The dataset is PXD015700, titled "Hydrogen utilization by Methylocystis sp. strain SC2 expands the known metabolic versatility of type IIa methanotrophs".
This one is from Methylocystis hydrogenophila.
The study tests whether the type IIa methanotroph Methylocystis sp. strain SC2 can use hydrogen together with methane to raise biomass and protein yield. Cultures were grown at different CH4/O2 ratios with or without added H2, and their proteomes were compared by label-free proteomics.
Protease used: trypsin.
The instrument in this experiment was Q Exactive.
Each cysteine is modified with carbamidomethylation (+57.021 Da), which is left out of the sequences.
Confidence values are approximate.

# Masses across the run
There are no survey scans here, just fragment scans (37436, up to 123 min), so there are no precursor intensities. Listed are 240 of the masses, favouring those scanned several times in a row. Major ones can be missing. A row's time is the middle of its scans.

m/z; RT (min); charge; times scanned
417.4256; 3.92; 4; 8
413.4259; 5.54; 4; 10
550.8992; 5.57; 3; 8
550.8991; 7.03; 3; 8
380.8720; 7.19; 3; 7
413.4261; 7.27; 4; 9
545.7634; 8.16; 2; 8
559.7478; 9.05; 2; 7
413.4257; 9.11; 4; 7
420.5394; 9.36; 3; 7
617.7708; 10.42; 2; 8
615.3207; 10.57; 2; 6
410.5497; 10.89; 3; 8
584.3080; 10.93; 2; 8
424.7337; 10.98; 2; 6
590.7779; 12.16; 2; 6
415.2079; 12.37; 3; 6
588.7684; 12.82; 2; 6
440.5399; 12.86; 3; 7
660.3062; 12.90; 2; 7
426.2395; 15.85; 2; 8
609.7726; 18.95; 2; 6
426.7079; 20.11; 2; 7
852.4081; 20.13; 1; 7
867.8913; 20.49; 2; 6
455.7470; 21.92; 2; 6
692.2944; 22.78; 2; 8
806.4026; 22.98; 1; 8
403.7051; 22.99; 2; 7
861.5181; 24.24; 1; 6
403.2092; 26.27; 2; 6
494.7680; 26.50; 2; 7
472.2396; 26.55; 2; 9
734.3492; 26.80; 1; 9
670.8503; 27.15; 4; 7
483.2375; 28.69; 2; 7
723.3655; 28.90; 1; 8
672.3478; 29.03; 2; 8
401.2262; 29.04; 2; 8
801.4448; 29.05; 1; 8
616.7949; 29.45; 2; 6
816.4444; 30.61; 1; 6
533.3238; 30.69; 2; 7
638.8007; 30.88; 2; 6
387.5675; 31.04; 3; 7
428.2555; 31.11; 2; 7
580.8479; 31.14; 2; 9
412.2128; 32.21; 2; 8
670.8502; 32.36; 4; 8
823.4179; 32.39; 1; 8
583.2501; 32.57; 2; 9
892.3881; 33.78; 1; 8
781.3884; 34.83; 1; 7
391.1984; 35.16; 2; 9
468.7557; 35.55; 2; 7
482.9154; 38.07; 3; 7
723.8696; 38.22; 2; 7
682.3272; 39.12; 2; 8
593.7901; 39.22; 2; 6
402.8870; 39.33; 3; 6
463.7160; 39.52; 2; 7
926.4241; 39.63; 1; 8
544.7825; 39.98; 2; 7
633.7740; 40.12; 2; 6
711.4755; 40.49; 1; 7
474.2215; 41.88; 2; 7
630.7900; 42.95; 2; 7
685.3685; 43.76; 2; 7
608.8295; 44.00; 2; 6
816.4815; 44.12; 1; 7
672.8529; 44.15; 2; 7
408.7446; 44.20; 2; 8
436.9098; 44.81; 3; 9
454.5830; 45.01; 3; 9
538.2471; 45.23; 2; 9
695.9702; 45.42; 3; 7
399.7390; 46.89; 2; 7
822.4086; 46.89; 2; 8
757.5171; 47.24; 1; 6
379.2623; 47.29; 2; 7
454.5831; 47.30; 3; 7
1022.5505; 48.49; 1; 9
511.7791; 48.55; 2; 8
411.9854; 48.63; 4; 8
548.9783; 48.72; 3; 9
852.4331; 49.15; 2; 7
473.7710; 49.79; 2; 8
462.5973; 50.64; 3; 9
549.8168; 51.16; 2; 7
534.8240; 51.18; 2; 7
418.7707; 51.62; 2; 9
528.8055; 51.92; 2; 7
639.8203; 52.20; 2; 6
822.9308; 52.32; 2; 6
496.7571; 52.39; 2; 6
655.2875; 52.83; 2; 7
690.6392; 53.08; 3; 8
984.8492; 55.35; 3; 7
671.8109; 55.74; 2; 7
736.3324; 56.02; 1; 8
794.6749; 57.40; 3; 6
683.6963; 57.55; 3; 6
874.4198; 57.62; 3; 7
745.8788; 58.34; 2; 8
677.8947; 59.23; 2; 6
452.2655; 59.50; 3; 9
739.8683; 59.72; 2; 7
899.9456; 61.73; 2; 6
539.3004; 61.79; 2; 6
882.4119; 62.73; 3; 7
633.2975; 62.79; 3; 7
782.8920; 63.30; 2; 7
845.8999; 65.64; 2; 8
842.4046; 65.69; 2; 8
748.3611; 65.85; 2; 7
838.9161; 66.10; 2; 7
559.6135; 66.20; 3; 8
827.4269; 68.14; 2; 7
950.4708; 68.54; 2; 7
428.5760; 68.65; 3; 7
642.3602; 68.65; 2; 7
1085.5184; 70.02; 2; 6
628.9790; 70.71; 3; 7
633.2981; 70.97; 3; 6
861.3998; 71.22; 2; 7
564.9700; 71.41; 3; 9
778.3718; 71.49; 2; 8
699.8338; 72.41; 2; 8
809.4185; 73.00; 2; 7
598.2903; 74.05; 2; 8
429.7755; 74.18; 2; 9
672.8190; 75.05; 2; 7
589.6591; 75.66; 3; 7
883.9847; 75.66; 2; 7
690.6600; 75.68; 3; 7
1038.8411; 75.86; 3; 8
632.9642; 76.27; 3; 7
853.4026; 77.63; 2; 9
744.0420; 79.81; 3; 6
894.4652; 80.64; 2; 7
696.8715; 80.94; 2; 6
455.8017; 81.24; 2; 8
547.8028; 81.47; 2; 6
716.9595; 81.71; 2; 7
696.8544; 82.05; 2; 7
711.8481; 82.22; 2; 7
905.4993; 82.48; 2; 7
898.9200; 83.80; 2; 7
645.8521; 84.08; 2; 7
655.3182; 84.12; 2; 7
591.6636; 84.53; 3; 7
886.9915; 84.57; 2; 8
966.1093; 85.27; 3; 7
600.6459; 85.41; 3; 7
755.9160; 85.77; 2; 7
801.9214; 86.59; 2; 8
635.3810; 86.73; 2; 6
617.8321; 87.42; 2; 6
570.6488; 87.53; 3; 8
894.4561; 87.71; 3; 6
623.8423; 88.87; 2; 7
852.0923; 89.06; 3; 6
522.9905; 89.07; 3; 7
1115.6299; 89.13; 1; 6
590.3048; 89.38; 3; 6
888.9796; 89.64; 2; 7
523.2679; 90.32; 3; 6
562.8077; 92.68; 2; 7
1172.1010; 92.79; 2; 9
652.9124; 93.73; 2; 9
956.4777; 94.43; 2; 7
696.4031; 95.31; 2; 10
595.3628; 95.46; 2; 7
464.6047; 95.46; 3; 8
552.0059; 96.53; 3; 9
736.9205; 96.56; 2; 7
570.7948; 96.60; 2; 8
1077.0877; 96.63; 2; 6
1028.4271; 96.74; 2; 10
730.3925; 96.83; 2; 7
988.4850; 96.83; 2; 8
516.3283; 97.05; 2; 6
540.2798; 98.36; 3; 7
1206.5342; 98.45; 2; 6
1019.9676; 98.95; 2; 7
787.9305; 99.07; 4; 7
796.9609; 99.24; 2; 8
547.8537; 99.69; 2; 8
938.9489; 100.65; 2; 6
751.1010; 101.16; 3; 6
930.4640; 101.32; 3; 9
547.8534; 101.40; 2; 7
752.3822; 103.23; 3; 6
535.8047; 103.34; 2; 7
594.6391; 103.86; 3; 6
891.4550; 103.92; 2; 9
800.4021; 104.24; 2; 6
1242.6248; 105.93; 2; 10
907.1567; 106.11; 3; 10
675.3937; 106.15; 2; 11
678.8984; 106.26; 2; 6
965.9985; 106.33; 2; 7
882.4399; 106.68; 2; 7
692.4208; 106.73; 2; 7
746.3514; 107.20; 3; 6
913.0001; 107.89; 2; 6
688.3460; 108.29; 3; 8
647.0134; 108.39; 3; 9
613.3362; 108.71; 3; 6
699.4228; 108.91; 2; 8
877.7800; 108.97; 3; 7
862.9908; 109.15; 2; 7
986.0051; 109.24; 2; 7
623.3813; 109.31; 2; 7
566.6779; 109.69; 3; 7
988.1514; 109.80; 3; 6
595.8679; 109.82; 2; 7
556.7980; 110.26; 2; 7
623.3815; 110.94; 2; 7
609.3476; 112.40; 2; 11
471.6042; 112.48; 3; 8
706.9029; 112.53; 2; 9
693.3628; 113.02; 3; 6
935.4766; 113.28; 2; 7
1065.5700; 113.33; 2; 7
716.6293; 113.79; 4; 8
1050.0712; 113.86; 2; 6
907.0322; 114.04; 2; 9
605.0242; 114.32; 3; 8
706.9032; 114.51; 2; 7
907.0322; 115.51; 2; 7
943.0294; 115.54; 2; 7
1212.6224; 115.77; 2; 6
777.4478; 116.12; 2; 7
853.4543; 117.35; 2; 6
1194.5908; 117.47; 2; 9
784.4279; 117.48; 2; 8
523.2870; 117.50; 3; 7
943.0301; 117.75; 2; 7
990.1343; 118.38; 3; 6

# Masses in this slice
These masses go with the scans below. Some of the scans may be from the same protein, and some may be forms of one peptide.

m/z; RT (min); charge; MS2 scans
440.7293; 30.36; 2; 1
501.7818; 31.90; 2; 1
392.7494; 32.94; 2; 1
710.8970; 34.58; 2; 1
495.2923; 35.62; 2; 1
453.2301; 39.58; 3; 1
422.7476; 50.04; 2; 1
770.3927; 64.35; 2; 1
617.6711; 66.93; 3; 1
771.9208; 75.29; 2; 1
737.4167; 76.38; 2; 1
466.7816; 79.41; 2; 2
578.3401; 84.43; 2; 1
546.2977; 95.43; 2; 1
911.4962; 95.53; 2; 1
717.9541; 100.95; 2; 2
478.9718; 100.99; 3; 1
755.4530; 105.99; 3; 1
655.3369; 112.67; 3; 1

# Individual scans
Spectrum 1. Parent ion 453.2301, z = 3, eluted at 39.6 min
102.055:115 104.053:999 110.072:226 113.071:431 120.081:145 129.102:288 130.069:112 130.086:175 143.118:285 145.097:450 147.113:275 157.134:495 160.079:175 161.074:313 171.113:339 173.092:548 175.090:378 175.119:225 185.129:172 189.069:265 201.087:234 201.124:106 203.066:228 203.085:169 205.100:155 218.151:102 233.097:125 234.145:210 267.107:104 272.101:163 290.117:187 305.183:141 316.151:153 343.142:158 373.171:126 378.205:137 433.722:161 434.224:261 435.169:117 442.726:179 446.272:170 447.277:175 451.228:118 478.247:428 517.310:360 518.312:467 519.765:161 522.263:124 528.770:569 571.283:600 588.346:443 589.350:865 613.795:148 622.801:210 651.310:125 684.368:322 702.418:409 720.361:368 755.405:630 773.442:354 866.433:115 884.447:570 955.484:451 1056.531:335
Suggested sequence: LGMTAEAIHEASK (almost certain)
Assigned peaks:
102.06  imm. E
104.05  imm. M
110.07  imm. H
129.10  y1-18
130.09  y1-17
143.12  a2
145.10  internal TA-28
147.11  y1
157.13  internal AI-28
161.07  internal GM-28
171.11  b2
173.09  internal TA
185.13  internal AI
189.07  internal GM
201.09  internal AE
205.10  internal MT-28
233.10  internal MT
234.15  y2
267.11  internal HE
290.12  internal GMT
305.18  y3
373.17  internal TAEA
378.21  y7(2+)
433.72  y8-18(2+)
434.22  y4
442.73  y8(2+)
451.23  internal EAIH
478.25  y9(2+)
519.77  y10-18(2+)
528.77  y10(2+)
571.28  y5
613.80  y12-18(2+)
622.80  y12(2+)
684.37  y6
755.41  y7
866.43  y8-18
884.45  y8
955.48  y9
1056.53  y10
Likely also present: SDIAASLAR, 2+, precursor 452.25. Ions: y1 175.12, b2 203.07, b3 316.15, y4 446.27, y5 517.31, y6 588.35

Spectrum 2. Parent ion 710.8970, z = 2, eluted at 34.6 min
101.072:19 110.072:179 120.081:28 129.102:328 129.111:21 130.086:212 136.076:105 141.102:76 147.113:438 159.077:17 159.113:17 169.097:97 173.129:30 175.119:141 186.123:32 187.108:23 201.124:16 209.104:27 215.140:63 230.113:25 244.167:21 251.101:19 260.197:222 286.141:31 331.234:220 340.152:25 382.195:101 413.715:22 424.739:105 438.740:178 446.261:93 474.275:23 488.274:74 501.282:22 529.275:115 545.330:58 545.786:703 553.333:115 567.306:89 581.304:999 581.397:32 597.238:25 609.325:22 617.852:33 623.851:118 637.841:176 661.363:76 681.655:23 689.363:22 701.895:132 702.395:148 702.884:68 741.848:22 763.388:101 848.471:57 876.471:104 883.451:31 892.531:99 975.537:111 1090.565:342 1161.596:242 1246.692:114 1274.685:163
Suggested sequence: VSEGRPHIVDAIK (almost certain)
Assigned peaks:
110.07  imm. H
129.10  y1-18
130.09  y1-17
147.11  y1
159.11  a2
169.10  b2-18
187.11  b2
260.20  y2
286.14  internal VDA
331.23  y3
382.20  b7(2+)
438.74  b8(2+)
446.26  y4
488.27  b9(2+)
501.28  a5
529.28  b5
545.33  y5
545.79  b10(2+)
553.33  y10(2+)
581.30  b11(2+)
617.85  y11(2+)
637.84  b12(2+)
661.36  y12(2+)
701.90  prec-18(2+)
702.40  prec-17(2+)
763.39  b7
848.47  a8
876.47  b8
892.53  y8
975.54  b9
1090.57  b10
1161.60  b11
1246.69  a12
1274.69  b12

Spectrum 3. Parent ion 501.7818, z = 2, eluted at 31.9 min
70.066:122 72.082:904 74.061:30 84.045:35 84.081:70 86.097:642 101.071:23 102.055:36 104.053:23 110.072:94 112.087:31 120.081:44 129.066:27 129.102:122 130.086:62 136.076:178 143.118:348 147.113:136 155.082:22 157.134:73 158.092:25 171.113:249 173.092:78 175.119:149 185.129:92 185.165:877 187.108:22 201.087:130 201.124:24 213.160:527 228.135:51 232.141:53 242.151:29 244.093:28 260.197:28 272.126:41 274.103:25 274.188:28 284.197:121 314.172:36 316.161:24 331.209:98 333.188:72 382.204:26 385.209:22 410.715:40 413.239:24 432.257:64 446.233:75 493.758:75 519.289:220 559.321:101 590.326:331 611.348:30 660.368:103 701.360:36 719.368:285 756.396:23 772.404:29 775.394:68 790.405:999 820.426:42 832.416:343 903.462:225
Suggested sequence: VLAEASVTGR (almost certain)
Assigned peaks:
72.08  imm. V
74.06  imm. T
84.05  imm. E-18
86.10  imm. L/I
102.06  imm. E
112.09  imm. R-17
157.13  internal LA-28
158.09  y1-17
173.09  internal AE-28
175.12  y1
185.13  internal LA
185.17  a2
187.11  internal SV
201.09  internal AE
201.12  internal VT
213.16  b2
232.14  y2
272.13  internal AEA
284.20  b3
314.17  internal LAE
316.16  y3-17
333.19  y3
385.21  internal LAEA
413.24  b4
432.26  y4
519.29  y5
590.33  y6
701.36  y7-18
719.37  y7
790.41  y8
Likely also present: VAGDTIDVGR, 2+, precursor 501.76. Ions: b2 171.11, b3 228.14, y3 331.21, y4 446.23, y5 559.32, y6 660.37, y7 775.39, y8 832.42

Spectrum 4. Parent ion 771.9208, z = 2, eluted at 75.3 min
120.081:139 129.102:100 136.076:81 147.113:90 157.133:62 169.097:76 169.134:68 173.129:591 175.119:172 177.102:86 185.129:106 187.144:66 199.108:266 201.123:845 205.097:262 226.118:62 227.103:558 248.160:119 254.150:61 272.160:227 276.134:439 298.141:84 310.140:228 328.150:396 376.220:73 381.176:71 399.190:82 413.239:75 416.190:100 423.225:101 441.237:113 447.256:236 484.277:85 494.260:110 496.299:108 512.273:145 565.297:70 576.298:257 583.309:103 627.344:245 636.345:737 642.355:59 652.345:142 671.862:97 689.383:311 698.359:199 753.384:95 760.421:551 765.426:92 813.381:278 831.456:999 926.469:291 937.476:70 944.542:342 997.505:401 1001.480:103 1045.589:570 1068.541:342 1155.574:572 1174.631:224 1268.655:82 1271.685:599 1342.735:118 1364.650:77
Suggested sequence: SLAPETIAALEAQTK (almost certain)
Assigned peaks:
129.10  y1-18
147.11  y1
157.13  internal LA-28
169.10  internal AP
173.13  a2
185.13  internal LA
199.11  internal PE-28
201.12  b2
227.10  internal PE
248.16  y2
254.15  b3-18
272.16  b3
298.14  internal APE
310.14  internal PET-18
328.15  internal PET
376.22  y3
399.19  internal APET
441.24  internal PETI
447.26  y4
512.27  internal PETIA
576.30  y5
583.31  internal PETIAA
627.34  y12-18(2+)
636.35  y12(2+)
671.86  y13(2+)
689.38  y6
760.42  y7
831.46  y8
944.54  y9
1045.59  y10
1174.63  y11
1271.69  y12
Likely also present: GFALSAALDSDIAHR, 2+, precursor 772.40. Ions: y1 175.12, b2 205.10, b3 276.13, y4 496.30, y6 698.36, y7 813.38, y8 926.47, y9 997.51, y10 1068.54, y11 1155.57, y12 1268.66

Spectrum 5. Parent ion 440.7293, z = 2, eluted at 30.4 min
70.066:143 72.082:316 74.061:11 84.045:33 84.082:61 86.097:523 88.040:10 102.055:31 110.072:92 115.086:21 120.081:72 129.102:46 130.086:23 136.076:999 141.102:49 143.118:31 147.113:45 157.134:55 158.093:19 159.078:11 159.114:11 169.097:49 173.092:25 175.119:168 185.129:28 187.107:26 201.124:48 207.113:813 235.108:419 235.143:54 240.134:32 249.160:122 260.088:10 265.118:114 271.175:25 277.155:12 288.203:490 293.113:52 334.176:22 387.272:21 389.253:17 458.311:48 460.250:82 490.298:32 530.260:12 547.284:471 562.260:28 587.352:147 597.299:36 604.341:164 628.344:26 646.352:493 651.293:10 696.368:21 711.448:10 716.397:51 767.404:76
Suggested sequence: AYVSGDLR (almost certain)
Assigned peaks:
72.08  imm. V
86.10  imm. L/I
88.04  imm. D
136.08  imm. Y
158.09  y1-17
159.11  internal VS-28
169.10  internal VS-18
175.12  y1
187.11  internal VS
207.11  a2
235.11  b2
260.09  internal SGD
271.18  y2-17
288.20  y2
334.18  b3
460.25  y4
530.26  y5-17
547.28  y5
628.34  y6-18
646.35  y6

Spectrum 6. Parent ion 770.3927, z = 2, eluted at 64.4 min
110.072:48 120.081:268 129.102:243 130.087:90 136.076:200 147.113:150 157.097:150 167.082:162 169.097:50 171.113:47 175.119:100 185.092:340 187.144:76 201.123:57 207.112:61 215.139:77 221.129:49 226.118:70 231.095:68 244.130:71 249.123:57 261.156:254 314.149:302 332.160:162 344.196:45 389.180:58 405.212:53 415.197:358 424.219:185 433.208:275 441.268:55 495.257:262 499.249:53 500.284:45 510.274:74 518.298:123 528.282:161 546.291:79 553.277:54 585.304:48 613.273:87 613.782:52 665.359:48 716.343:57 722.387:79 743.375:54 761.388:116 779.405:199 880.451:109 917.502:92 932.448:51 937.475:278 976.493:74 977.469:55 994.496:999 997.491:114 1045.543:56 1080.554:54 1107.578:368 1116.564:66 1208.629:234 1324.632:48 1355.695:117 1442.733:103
Suggested sequence: PSFTLGGTGGGIAYNK (almost certain)
Assigned peaks:
120.08  imm. F
129.10  y1-18
130.09  y1-17
136.08  imm. Y
147.11  y1
157.10  a2
167.08  b2-18
171.11  internal LG
185.09  b2
187.14  internal TL-28
215.14  internal TL
221.13  internal FT-28
244.13  y2-17
249.12  internal FT
261.16  y2
314.15  b3-18
332.16  b3
405.21  a4
415.20  b4-18
424.22  y3
433.21  b4
495.26  y4
518.30  a5
528.28  b5-18
546.29  b5
585.30  b6-18
665.36  y6
722.39  y7
743.38  b8-18
761.39  b8
779.41  y8
880.45  y9
932.45  b11
937.48  y10
976.49  y11-18
977.47  y11-17
994.50  y11
1107.58  y12
1116.56  b13
1208.63  y13
1355.70  y14
1442.73  y15

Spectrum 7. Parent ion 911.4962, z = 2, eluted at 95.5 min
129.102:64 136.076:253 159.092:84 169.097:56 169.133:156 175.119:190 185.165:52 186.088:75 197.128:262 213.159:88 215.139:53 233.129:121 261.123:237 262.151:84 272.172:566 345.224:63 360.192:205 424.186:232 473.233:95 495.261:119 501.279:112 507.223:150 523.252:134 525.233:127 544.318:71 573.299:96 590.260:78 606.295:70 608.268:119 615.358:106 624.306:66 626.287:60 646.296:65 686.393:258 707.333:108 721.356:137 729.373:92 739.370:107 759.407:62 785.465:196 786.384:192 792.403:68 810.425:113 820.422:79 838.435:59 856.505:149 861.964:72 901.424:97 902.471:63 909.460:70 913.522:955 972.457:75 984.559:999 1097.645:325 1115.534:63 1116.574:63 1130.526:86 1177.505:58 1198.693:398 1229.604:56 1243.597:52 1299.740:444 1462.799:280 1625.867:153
Suggested sequence: VPYYTTLAGAVAAAQGIR (almost certain)
Assigned peaks:
136.08  imm. Y
169.13  a2
175.12  y1
186.09  internal QG
197.13  b2
215.14  internal TL
233.13  internal PY-28
261.12  internal PY
345.22  y3
360.19  b3
424.19  internal PYY
495.26  a4
523.25  b4
525.23  internal PYYT
544.32  y5
606.30  b5-18
615.36  y6
624.31  b5
626.29  internal PYYTT
686.39  y7
739.37  internal PYYTTL
785.47  y8
820.42  b7-18
838.44  b7
856.51  y9
861.96  y17(2+)
913.52  y10
984.56  y11
1097.65  y12
1198.69  y13
1299.74  y14
1462.80  y15
1625.87  y16

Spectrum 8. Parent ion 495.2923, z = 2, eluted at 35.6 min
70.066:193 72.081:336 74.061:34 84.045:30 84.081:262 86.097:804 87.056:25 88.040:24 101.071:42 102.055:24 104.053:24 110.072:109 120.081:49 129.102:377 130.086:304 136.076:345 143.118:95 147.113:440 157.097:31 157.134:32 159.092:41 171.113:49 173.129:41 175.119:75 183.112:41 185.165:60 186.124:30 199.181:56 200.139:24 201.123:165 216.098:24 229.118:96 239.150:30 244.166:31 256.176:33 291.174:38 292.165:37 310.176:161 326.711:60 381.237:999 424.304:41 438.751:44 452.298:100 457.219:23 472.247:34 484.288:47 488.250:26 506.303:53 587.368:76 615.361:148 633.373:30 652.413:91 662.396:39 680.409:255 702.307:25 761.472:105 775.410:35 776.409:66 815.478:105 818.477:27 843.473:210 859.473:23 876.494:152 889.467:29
Suggested sequence: LDVRPVYK (almost certain)
Assigned peaks:
70.07  imm. P
72.08  imm. V
84.08  imm. K-17
86.10  imm. L/I
88.04  imm. D
129.10  y1-18
130.09  y1-17
136.08  imm. Y
147.11  y1
201.12  a2
229.12  b2
256.18  internal VR
291.17  b5(2+)
292.17  y2-18
310.18  y2
381.24  y6(2+)
438.75  y7(2+)
452.30  internal VRPV
484.29  b4
506.30  y4
652.41  a6
662.40  y5
680.41  b6
761.47  y6
815.48  a7
843.47  b7
859.47  y7-17
876.49  y7

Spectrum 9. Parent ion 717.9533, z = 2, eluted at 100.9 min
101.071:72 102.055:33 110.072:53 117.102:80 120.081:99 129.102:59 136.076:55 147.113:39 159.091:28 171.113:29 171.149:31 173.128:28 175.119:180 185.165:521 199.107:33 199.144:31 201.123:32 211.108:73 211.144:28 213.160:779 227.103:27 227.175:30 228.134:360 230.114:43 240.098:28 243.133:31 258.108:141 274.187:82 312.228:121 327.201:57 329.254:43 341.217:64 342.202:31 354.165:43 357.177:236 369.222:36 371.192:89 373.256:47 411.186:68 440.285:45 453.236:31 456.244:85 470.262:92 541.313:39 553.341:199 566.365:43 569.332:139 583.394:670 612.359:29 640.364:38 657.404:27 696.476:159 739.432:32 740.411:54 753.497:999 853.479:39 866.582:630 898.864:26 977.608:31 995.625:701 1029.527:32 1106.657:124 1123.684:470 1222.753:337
Suggested sequence: IVVQELGLPLVVR (almost certain)
Assigned peaks:
101.07  imm. Q
102.06  imm. E
171.11  internal LG
171.15  internal VV-28
175.12  y1
185.17  a2
199.14  internal VV
211.14  internal LP
213.16  b2
228.13  internal VQ
230.11  internal QE-28
240.10  internal QE-18
243.13  internal EL
258.11  internal QE
274.19  y2
312.23  b3
327.20  internal VVQ
357.18  internal VQE
371.19  internal QEL
373.26  y3
440.29  b4
456.24  internal VVQE
470.26  internal VQEL
553.34  y10-18(2+)
566.37  y5-17
569.33  b5
583.39  y5
696.48  y6
739.43  b7
753.50  y7
866.58  y8
977.61  y9-18
995.63  y9
1106.66  y10-17
1123.68  y10
1222.75  y11

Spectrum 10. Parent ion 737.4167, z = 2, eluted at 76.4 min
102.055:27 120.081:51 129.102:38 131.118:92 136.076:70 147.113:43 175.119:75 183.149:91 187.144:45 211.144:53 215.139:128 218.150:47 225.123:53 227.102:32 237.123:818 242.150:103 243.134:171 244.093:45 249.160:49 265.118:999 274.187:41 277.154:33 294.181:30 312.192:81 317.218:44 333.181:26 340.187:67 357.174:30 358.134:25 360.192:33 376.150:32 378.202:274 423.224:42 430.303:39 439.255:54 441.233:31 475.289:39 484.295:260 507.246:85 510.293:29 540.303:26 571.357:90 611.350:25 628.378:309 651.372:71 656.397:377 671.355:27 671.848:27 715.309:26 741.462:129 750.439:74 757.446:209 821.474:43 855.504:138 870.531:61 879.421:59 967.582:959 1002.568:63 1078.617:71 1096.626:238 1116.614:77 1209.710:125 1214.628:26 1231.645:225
Suggested sequence: TYIEPITPEIVAK (highly likely)
Assigned peaks:
102.06  imm. E
129.10  y1-18
136.08  imm. Y
147.11  y1
183.15  internal PI-28
187.14  internal IT-28
211.14  internal PI
215.14  internal IT
218.15  y2
225.12  internal IE-18
227.10  internal EP
237.12  a2
243.13  internal IE
249.16  internal YI-28
265.12  b2
277.15  internal YI
294.18  internal PIT-18
312.19  internal PIT
317.22  y3
340.19  internal IEP
360.19  b3-18
378.20  b3
430.30  y4
439.26  internal PEIV
441.23  internal EPIT
475.29  y9-18(2+)
484.30  y9(2+)
507.25  b4
510.29  internal PEIVA
540.30  y10-17(2+)
651.37  internal PITPEI
656.40  y6
757.45  y7
870.53  y8
967.58  y9
1078.62  y10-18
1096.63  y10
1209.71  y11
Likely also present: IQDNFNLGPSLVR, 2+, precursor 736.90. Ions: y1 175.12, b2 242.15, y2 274.19, y5 571.36, y6 628.38, y7 741.46, y8 855.50, y9 1002.57, y10 1116.61, y11 1231.65

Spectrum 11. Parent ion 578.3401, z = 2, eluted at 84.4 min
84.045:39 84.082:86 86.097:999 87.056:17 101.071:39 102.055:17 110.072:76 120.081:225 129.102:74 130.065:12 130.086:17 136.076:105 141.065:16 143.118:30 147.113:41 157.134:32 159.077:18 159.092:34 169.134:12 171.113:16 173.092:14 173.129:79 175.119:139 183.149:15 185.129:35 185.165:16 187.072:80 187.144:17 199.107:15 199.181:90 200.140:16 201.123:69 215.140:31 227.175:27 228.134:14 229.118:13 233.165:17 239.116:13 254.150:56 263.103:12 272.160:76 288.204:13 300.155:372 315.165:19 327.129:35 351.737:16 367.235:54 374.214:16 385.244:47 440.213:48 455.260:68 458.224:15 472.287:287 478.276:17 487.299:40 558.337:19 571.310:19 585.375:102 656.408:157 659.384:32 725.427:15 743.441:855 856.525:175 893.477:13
Suggested sequence: ADLISAIPSLR (almost certain)
Assigned peaks:
86.10  imm. L/I
157.13  internal AI-28
159.08  a2
173.13  internal IS-28
175.12  y1
185.13  internal AI
187.07  b2
199.18  internal LI-28
201.12  internal IS
227.18  internal LI
229.12  internal DL
272.16  a3
288.20  y2
300.16  b3
385.24  internal LISA
455.26  y4-17
472.29  y4
571.31  b6
585.38  y5
656.41  y6
725.43  y7-18
743.44  y7
856.53  y8

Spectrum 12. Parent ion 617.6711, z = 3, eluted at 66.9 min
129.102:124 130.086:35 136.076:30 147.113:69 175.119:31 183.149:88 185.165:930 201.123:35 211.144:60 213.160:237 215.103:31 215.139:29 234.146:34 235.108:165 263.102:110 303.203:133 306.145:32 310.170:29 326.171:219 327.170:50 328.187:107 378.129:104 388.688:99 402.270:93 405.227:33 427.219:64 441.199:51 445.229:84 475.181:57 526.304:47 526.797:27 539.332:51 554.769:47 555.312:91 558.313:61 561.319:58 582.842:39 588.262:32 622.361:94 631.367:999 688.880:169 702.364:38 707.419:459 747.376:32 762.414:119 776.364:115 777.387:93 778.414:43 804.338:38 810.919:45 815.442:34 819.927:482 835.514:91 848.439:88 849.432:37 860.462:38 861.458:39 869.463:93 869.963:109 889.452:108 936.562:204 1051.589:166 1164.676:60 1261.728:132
Suggested sequence: LVDFDPLDTKPAHVGVK (almost certain)
Assigned peaks:
129.10  y1-18
130.09  y1-17
147.11  y1
183.15  internal PL-28
185.17  a2
211.14  internal PL
213.16  b2
215.10  internal VD
235.11  internal DF-28
263.10  internal DF
303.20  y3
326.17  internal DPL
328.19  b3
378.13  internal DFD
402.27  y4
405.23  internal PAHV
427.22  internal PLDT
441.20  internal DPLD
475.18  internal DFDP
539.33  y5
555.31  internal PLDTK
582.84  y11(2+)
622.36  y12-18(2+)
631.37  y12(2+)
688.88  y13(2+)
707.42  y7
762.41  y14(2+)
810.92  y15-18(2+)
819.93  y15(2+)
835.51  y8
860.46  y16-18(2+)
869.46  y16(2+)
869.96  y16(2+)+i
936.56  y9
1051.59  y10
1164.68  y11
1261.73  y12

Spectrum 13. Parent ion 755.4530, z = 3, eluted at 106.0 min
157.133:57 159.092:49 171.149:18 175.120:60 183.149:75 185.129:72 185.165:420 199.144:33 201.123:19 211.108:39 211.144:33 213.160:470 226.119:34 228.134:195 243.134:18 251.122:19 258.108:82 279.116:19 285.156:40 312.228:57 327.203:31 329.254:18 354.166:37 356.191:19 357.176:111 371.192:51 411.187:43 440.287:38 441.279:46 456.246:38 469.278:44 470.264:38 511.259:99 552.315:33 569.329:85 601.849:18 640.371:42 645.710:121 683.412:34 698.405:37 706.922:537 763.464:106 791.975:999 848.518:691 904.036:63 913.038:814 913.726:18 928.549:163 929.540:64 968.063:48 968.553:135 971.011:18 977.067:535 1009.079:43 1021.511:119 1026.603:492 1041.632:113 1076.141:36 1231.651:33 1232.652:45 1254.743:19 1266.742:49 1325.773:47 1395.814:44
Relative to scan 9, the neutral mass is about 829.45 Da heavier. The peaks in common include that scan's b2, b3, b4, b5 and y1.
Suggested sequence: IVVQELGLPLVVRPSYVLGGR (almost certain)
Assigned peaks:
171.15  internal VV-28
175.12  y1
183.15  internal LP-28
185.17  a2
199.14  internal VV
211.14  internal LP
213.16  b2
228.13  internal VQ
243.13  internal EL
258.11  internal QE
312.23  b3
327.20  internal VVQ
357.18  internal VQE
371.19  internal QEL
440.29  b4
456.25  internal VVQE
470.26  internal VQEL
552.32  y10(2+)
569.33  b5
601.85  y11(2+)
698.41  y13-17(2+)
706.92  y13(2+)
763.46  y14(2+)
791.98  y15(2+)
848.52  y16(2+)
904.04  y17-18(2+)
913.04  y17(2+)
968.06  y18-18(2+)
968.55  y18-17(2+)
977.07  y18(2+)
1026.60  y19(2+)
1076.14  y20(2+)
1395.81  y13-17

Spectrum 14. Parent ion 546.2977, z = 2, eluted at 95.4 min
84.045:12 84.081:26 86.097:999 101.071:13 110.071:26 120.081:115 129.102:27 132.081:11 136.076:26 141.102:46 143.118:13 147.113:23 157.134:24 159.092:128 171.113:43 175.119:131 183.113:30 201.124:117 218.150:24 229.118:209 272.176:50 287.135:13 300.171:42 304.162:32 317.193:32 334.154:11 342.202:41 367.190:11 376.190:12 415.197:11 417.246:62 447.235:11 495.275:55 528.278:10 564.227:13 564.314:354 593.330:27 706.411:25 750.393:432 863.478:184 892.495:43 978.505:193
Suggested sequence: IDIWFIER (almost certain)
Assigned peaks:
84.05  imm. E-18
86.10  imm. L/I
120.08  imm. F
159.09  imm. W
175.12  y1
201.12  a2
229.12  b2
272.18  internal IW-28
287.14  y2-17
300.17  internal IW
304.16  y2
334.15  internal WF
342.20  b3
367.19  y5-17(2+)
415.20  internal DIW
417.25  y3
528.28  b4
564.31  y4
750.39  y5
863.48  y6
978.51  y7

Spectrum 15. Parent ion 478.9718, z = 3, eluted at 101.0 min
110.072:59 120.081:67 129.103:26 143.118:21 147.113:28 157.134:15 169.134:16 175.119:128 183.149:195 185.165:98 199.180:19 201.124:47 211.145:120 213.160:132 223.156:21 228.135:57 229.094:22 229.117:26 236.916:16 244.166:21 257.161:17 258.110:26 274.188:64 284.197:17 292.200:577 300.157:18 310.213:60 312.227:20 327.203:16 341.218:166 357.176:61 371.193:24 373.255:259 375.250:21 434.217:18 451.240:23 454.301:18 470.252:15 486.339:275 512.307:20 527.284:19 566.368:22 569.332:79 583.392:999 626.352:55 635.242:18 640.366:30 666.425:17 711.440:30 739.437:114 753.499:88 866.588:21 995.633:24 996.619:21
The same neutral mass as scan 9, in a different charge state and at about the same time. Shared peaks include scan 9's b7, y1, y2, y3, y5, y7, y8 and y9.
Suggested sequence: IVVQELGLPLVVR (almost certain)
Assigned peaks:
175.12  y1
183.15  internal LP-28
185.17  a2
211.15  internal LP
213.16  b2
228.14  internal VQ
257.16  y2-17
258.11  internal QE
274.19  y2
284.20  internal LGL
292.20  y5(2+)
300.16  internal ELG
310.21  internal PLV
312.23  b3
327.20  internal VVQ
357.18  internal VQE
371.19  internal QEL
373.26  y3
486.34  y4
566.37  y5-17
569.33  b5
583.39  y5
711.44  a7
739.44  b7
753.50  y7
866.59  y8
995.63  y9

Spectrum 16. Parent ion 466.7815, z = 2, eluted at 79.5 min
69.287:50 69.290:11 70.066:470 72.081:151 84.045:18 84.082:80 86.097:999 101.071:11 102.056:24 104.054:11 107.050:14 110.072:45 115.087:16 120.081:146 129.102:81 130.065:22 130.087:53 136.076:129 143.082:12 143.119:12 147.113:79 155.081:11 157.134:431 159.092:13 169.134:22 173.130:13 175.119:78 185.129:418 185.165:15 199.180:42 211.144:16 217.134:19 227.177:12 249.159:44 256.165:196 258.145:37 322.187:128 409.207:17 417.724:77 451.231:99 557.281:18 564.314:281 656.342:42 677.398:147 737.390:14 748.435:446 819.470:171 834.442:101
Suggested sequence: IAAIM(+15.99)AAKK (about even)
Assigned peaks:
84.08  imm. K-17
86.10  imm. L/I
104.05  imm. M
115.09  internal AA-28
129.10  y1-18
130.09  y1-17
143.08  internal AA
147.11  y1
157.13  a2
185.13  b2
256.17  b3
564.31  y5
677.40  y6
748.44  y7
819.47  y8

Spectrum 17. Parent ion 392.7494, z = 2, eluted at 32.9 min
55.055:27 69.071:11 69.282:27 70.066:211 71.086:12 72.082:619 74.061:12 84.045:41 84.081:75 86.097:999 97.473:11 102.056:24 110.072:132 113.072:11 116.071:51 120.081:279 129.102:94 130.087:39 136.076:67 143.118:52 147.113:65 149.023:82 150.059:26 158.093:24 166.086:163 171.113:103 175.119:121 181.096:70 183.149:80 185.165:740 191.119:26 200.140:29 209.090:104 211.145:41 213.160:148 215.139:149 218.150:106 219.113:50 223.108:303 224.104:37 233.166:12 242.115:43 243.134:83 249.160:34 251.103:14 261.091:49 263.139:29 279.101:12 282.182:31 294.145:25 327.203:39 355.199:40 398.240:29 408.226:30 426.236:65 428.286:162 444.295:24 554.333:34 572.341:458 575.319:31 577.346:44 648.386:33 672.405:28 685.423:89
Suggested sequence: VIGSPIAK (highly likely)
Assigned peaks:
70.07  imm. P
72.08  imm. V
84.08  imm. K-17
86.10  imm. L/I
129.10  y1-18
130.09  y1-17
143.12  internal IG-28
147.11  y1
171.11  internal IG
183.15  internal PI-28
185.17  a2
200.14  y2-18
211.15  internal PI
213.16  b2
218.15  y2
224.10  internal GSP-18
242.12  internal GSP
249.16  y5-18(2+)
282.18  internal PIA
355.20  internal IGSP
428.29  y4
554.33  y6-18
572.34  y6
685.42  y7

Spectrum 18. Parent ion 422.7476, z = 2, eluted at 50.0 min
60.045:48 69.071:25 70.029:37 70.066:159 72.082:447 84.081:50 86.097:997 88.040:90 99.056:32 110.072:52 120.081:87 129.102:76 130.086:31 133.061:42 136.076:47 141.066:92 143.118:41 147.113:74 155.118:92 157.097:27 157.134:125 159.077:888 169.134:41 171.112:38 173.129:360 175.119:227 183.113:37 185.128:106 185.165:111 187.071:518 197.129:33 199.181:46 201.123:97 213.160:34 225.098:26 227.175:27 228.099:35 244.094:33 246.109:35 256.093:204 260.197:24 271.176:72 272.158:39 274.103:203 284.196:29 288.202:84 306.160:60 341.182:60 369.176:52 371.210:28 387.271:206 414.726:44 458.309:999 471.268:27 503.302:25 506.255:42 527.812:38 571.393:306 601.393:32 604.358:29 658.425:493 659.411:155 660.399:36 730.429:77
Suggested sequence: DASLAVLR (about even); else DASIAVLR (about even)
Assigned peaks (top candidate):
60.05  imm. S
72.08  imm. V
86.10  imm. L/I
88.04  a1
143.12  internal AV-28
157.13  internal LA-28
159.08  a2
171.11  internal AV
173.13  internal SL-28
175.12  y1
183.11  internal SL-18
185.13  internal LA
185.17  internal VL-28
187.07  b2
201.12  internal SL
213.16  internal VL
246.11  a3
256.09  b3-18
271.18  y2-17
272.16  internal ASL
274.10  b3
284.20  internal LAV
288.20  y2
369.18  b4-18
387.27  y3
458.31  y4
571.39  y5
658.43  y6

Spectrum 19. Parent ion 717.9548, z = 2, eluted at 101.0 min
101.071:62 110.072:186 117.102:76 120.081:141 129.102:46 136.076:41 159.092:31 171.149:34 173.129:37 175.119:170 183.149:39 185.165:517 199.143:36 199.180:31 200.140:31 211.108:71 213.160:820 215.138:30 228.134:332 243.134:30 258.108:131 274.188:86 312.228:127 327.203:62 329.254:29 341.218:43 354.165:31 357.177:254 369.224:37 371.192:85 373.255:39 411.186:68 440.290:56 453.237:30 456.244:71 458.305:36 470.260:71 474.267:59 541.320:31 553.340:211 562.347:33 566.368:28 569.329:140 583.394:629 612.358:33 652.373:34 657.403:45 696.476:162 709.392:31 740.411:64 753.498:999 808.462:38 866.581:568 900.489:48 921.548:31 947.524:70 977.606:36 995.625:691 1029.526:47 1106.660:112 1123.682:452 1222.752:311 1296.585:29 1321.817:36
The same neutral mass as scan 15, at another charge and at about the same time. Shared peaks include scan 15's b5, y1, y2, y3, y5, y7, y8 and y9.
Suggested sequence: IVVQELGLPLVVR (almost certain)
Assigned peaks:
101.07  imm. Q
171.15  internal VV-28
175.12  y1
185.17  a2
199.14  internal VV
200.14  internal VQ-28
213.16  b2
215.14  internal EL-28
228.13  internal VQ
243.13  internal EL
258.11  internal QE
274.19  y2
312.23  b3
327.20  internal VVQ
357.18  internal VQE
371.19  internal QEL
373.26  y3
440.29  b4
456.24  internal VVQE
470.26  internal VQEL
553.34  y10-18(2+)
562.35  y10(2+)
566.37  y5-17
569.33  b5
583.39  y5
696.48  y6
753.50  y7
866.58  y8
977.61  y9-18
995.63  y9
1106.66  y10-17
1123.68  y10
1222.75  y11
1321.82  y12

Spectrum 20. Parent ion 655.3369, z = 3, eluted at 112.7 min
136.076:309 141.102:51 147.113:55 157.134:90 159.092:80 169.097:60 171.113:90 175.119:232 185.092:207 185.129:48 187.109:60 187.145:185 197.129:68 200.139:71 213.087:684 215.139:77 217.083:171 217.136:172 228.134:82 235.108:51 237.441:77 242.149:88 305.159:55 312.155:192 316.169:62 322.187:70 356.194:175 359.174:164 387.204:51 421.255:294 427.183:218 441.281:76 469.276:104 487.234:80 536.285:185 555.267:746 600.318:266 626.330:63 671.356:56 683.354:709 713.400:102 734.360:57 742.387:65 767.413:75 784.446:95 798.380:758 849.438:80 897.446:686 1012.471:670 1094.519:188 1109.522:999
Suggested sequence: no reliable match

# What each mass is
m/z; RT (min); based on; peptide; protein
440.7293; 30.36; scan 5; AYVSGDLR; carB
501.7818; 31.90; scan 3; VLAEASVTGR; a variant or close relative of moaC
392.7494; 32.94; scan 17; VIGSPIAK; carB
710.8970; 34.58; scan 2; VSEGRPHIVDAIK; carB
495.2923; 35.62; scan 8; LDVRPVYK; carB
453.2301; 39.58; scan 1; LGMTAEAIHEASK; a variant or close relative of carB
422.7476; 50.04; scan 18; DASLAVLR (I or L uncertain); carB
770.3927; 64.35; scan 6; PSFTLGGTGGGIAYNK; carB
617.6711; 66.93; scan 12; LVDFDPLDTKPAHVGVK; carB
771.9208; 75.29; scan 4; SLAPETIAALEAQTK; carB
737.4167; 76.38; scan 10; TYIEPITPEIVAK; carB
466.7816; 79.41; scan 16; IAAIM(+15.99)AAKK (uncertain); moaC, if the peptide is right
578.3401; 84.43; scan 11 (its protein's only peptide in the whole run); ADLISAIPSLR; RNA polymerase sigma factor (A0ABX6EJF5) (rests on one peptide)
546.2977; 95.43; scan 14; IDIWFIER; a variant or close relative of carB
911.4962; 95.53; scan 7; VPYYTTLAGAVAAAQGIR; carB
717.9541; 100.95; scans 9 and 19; IVVQELGLPLVVR; carB
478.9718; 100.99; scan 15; IVVQELGLPLVVR; carB
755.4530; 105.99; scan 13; IVVQELGLPLVVRPSYVLGGR; carB
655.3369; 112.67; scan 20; unknown; -

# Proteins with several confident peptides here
- Scans 1, 2, 4, 5, 6, 7, 8, 9, 10, 12, 13, 14, 15, 17, 18 and 19: 14 peptides of Carbamoyl phosphate synthase large chain (carB, A0ABX6EE01, Methylocystis rosea) or of its close relatives.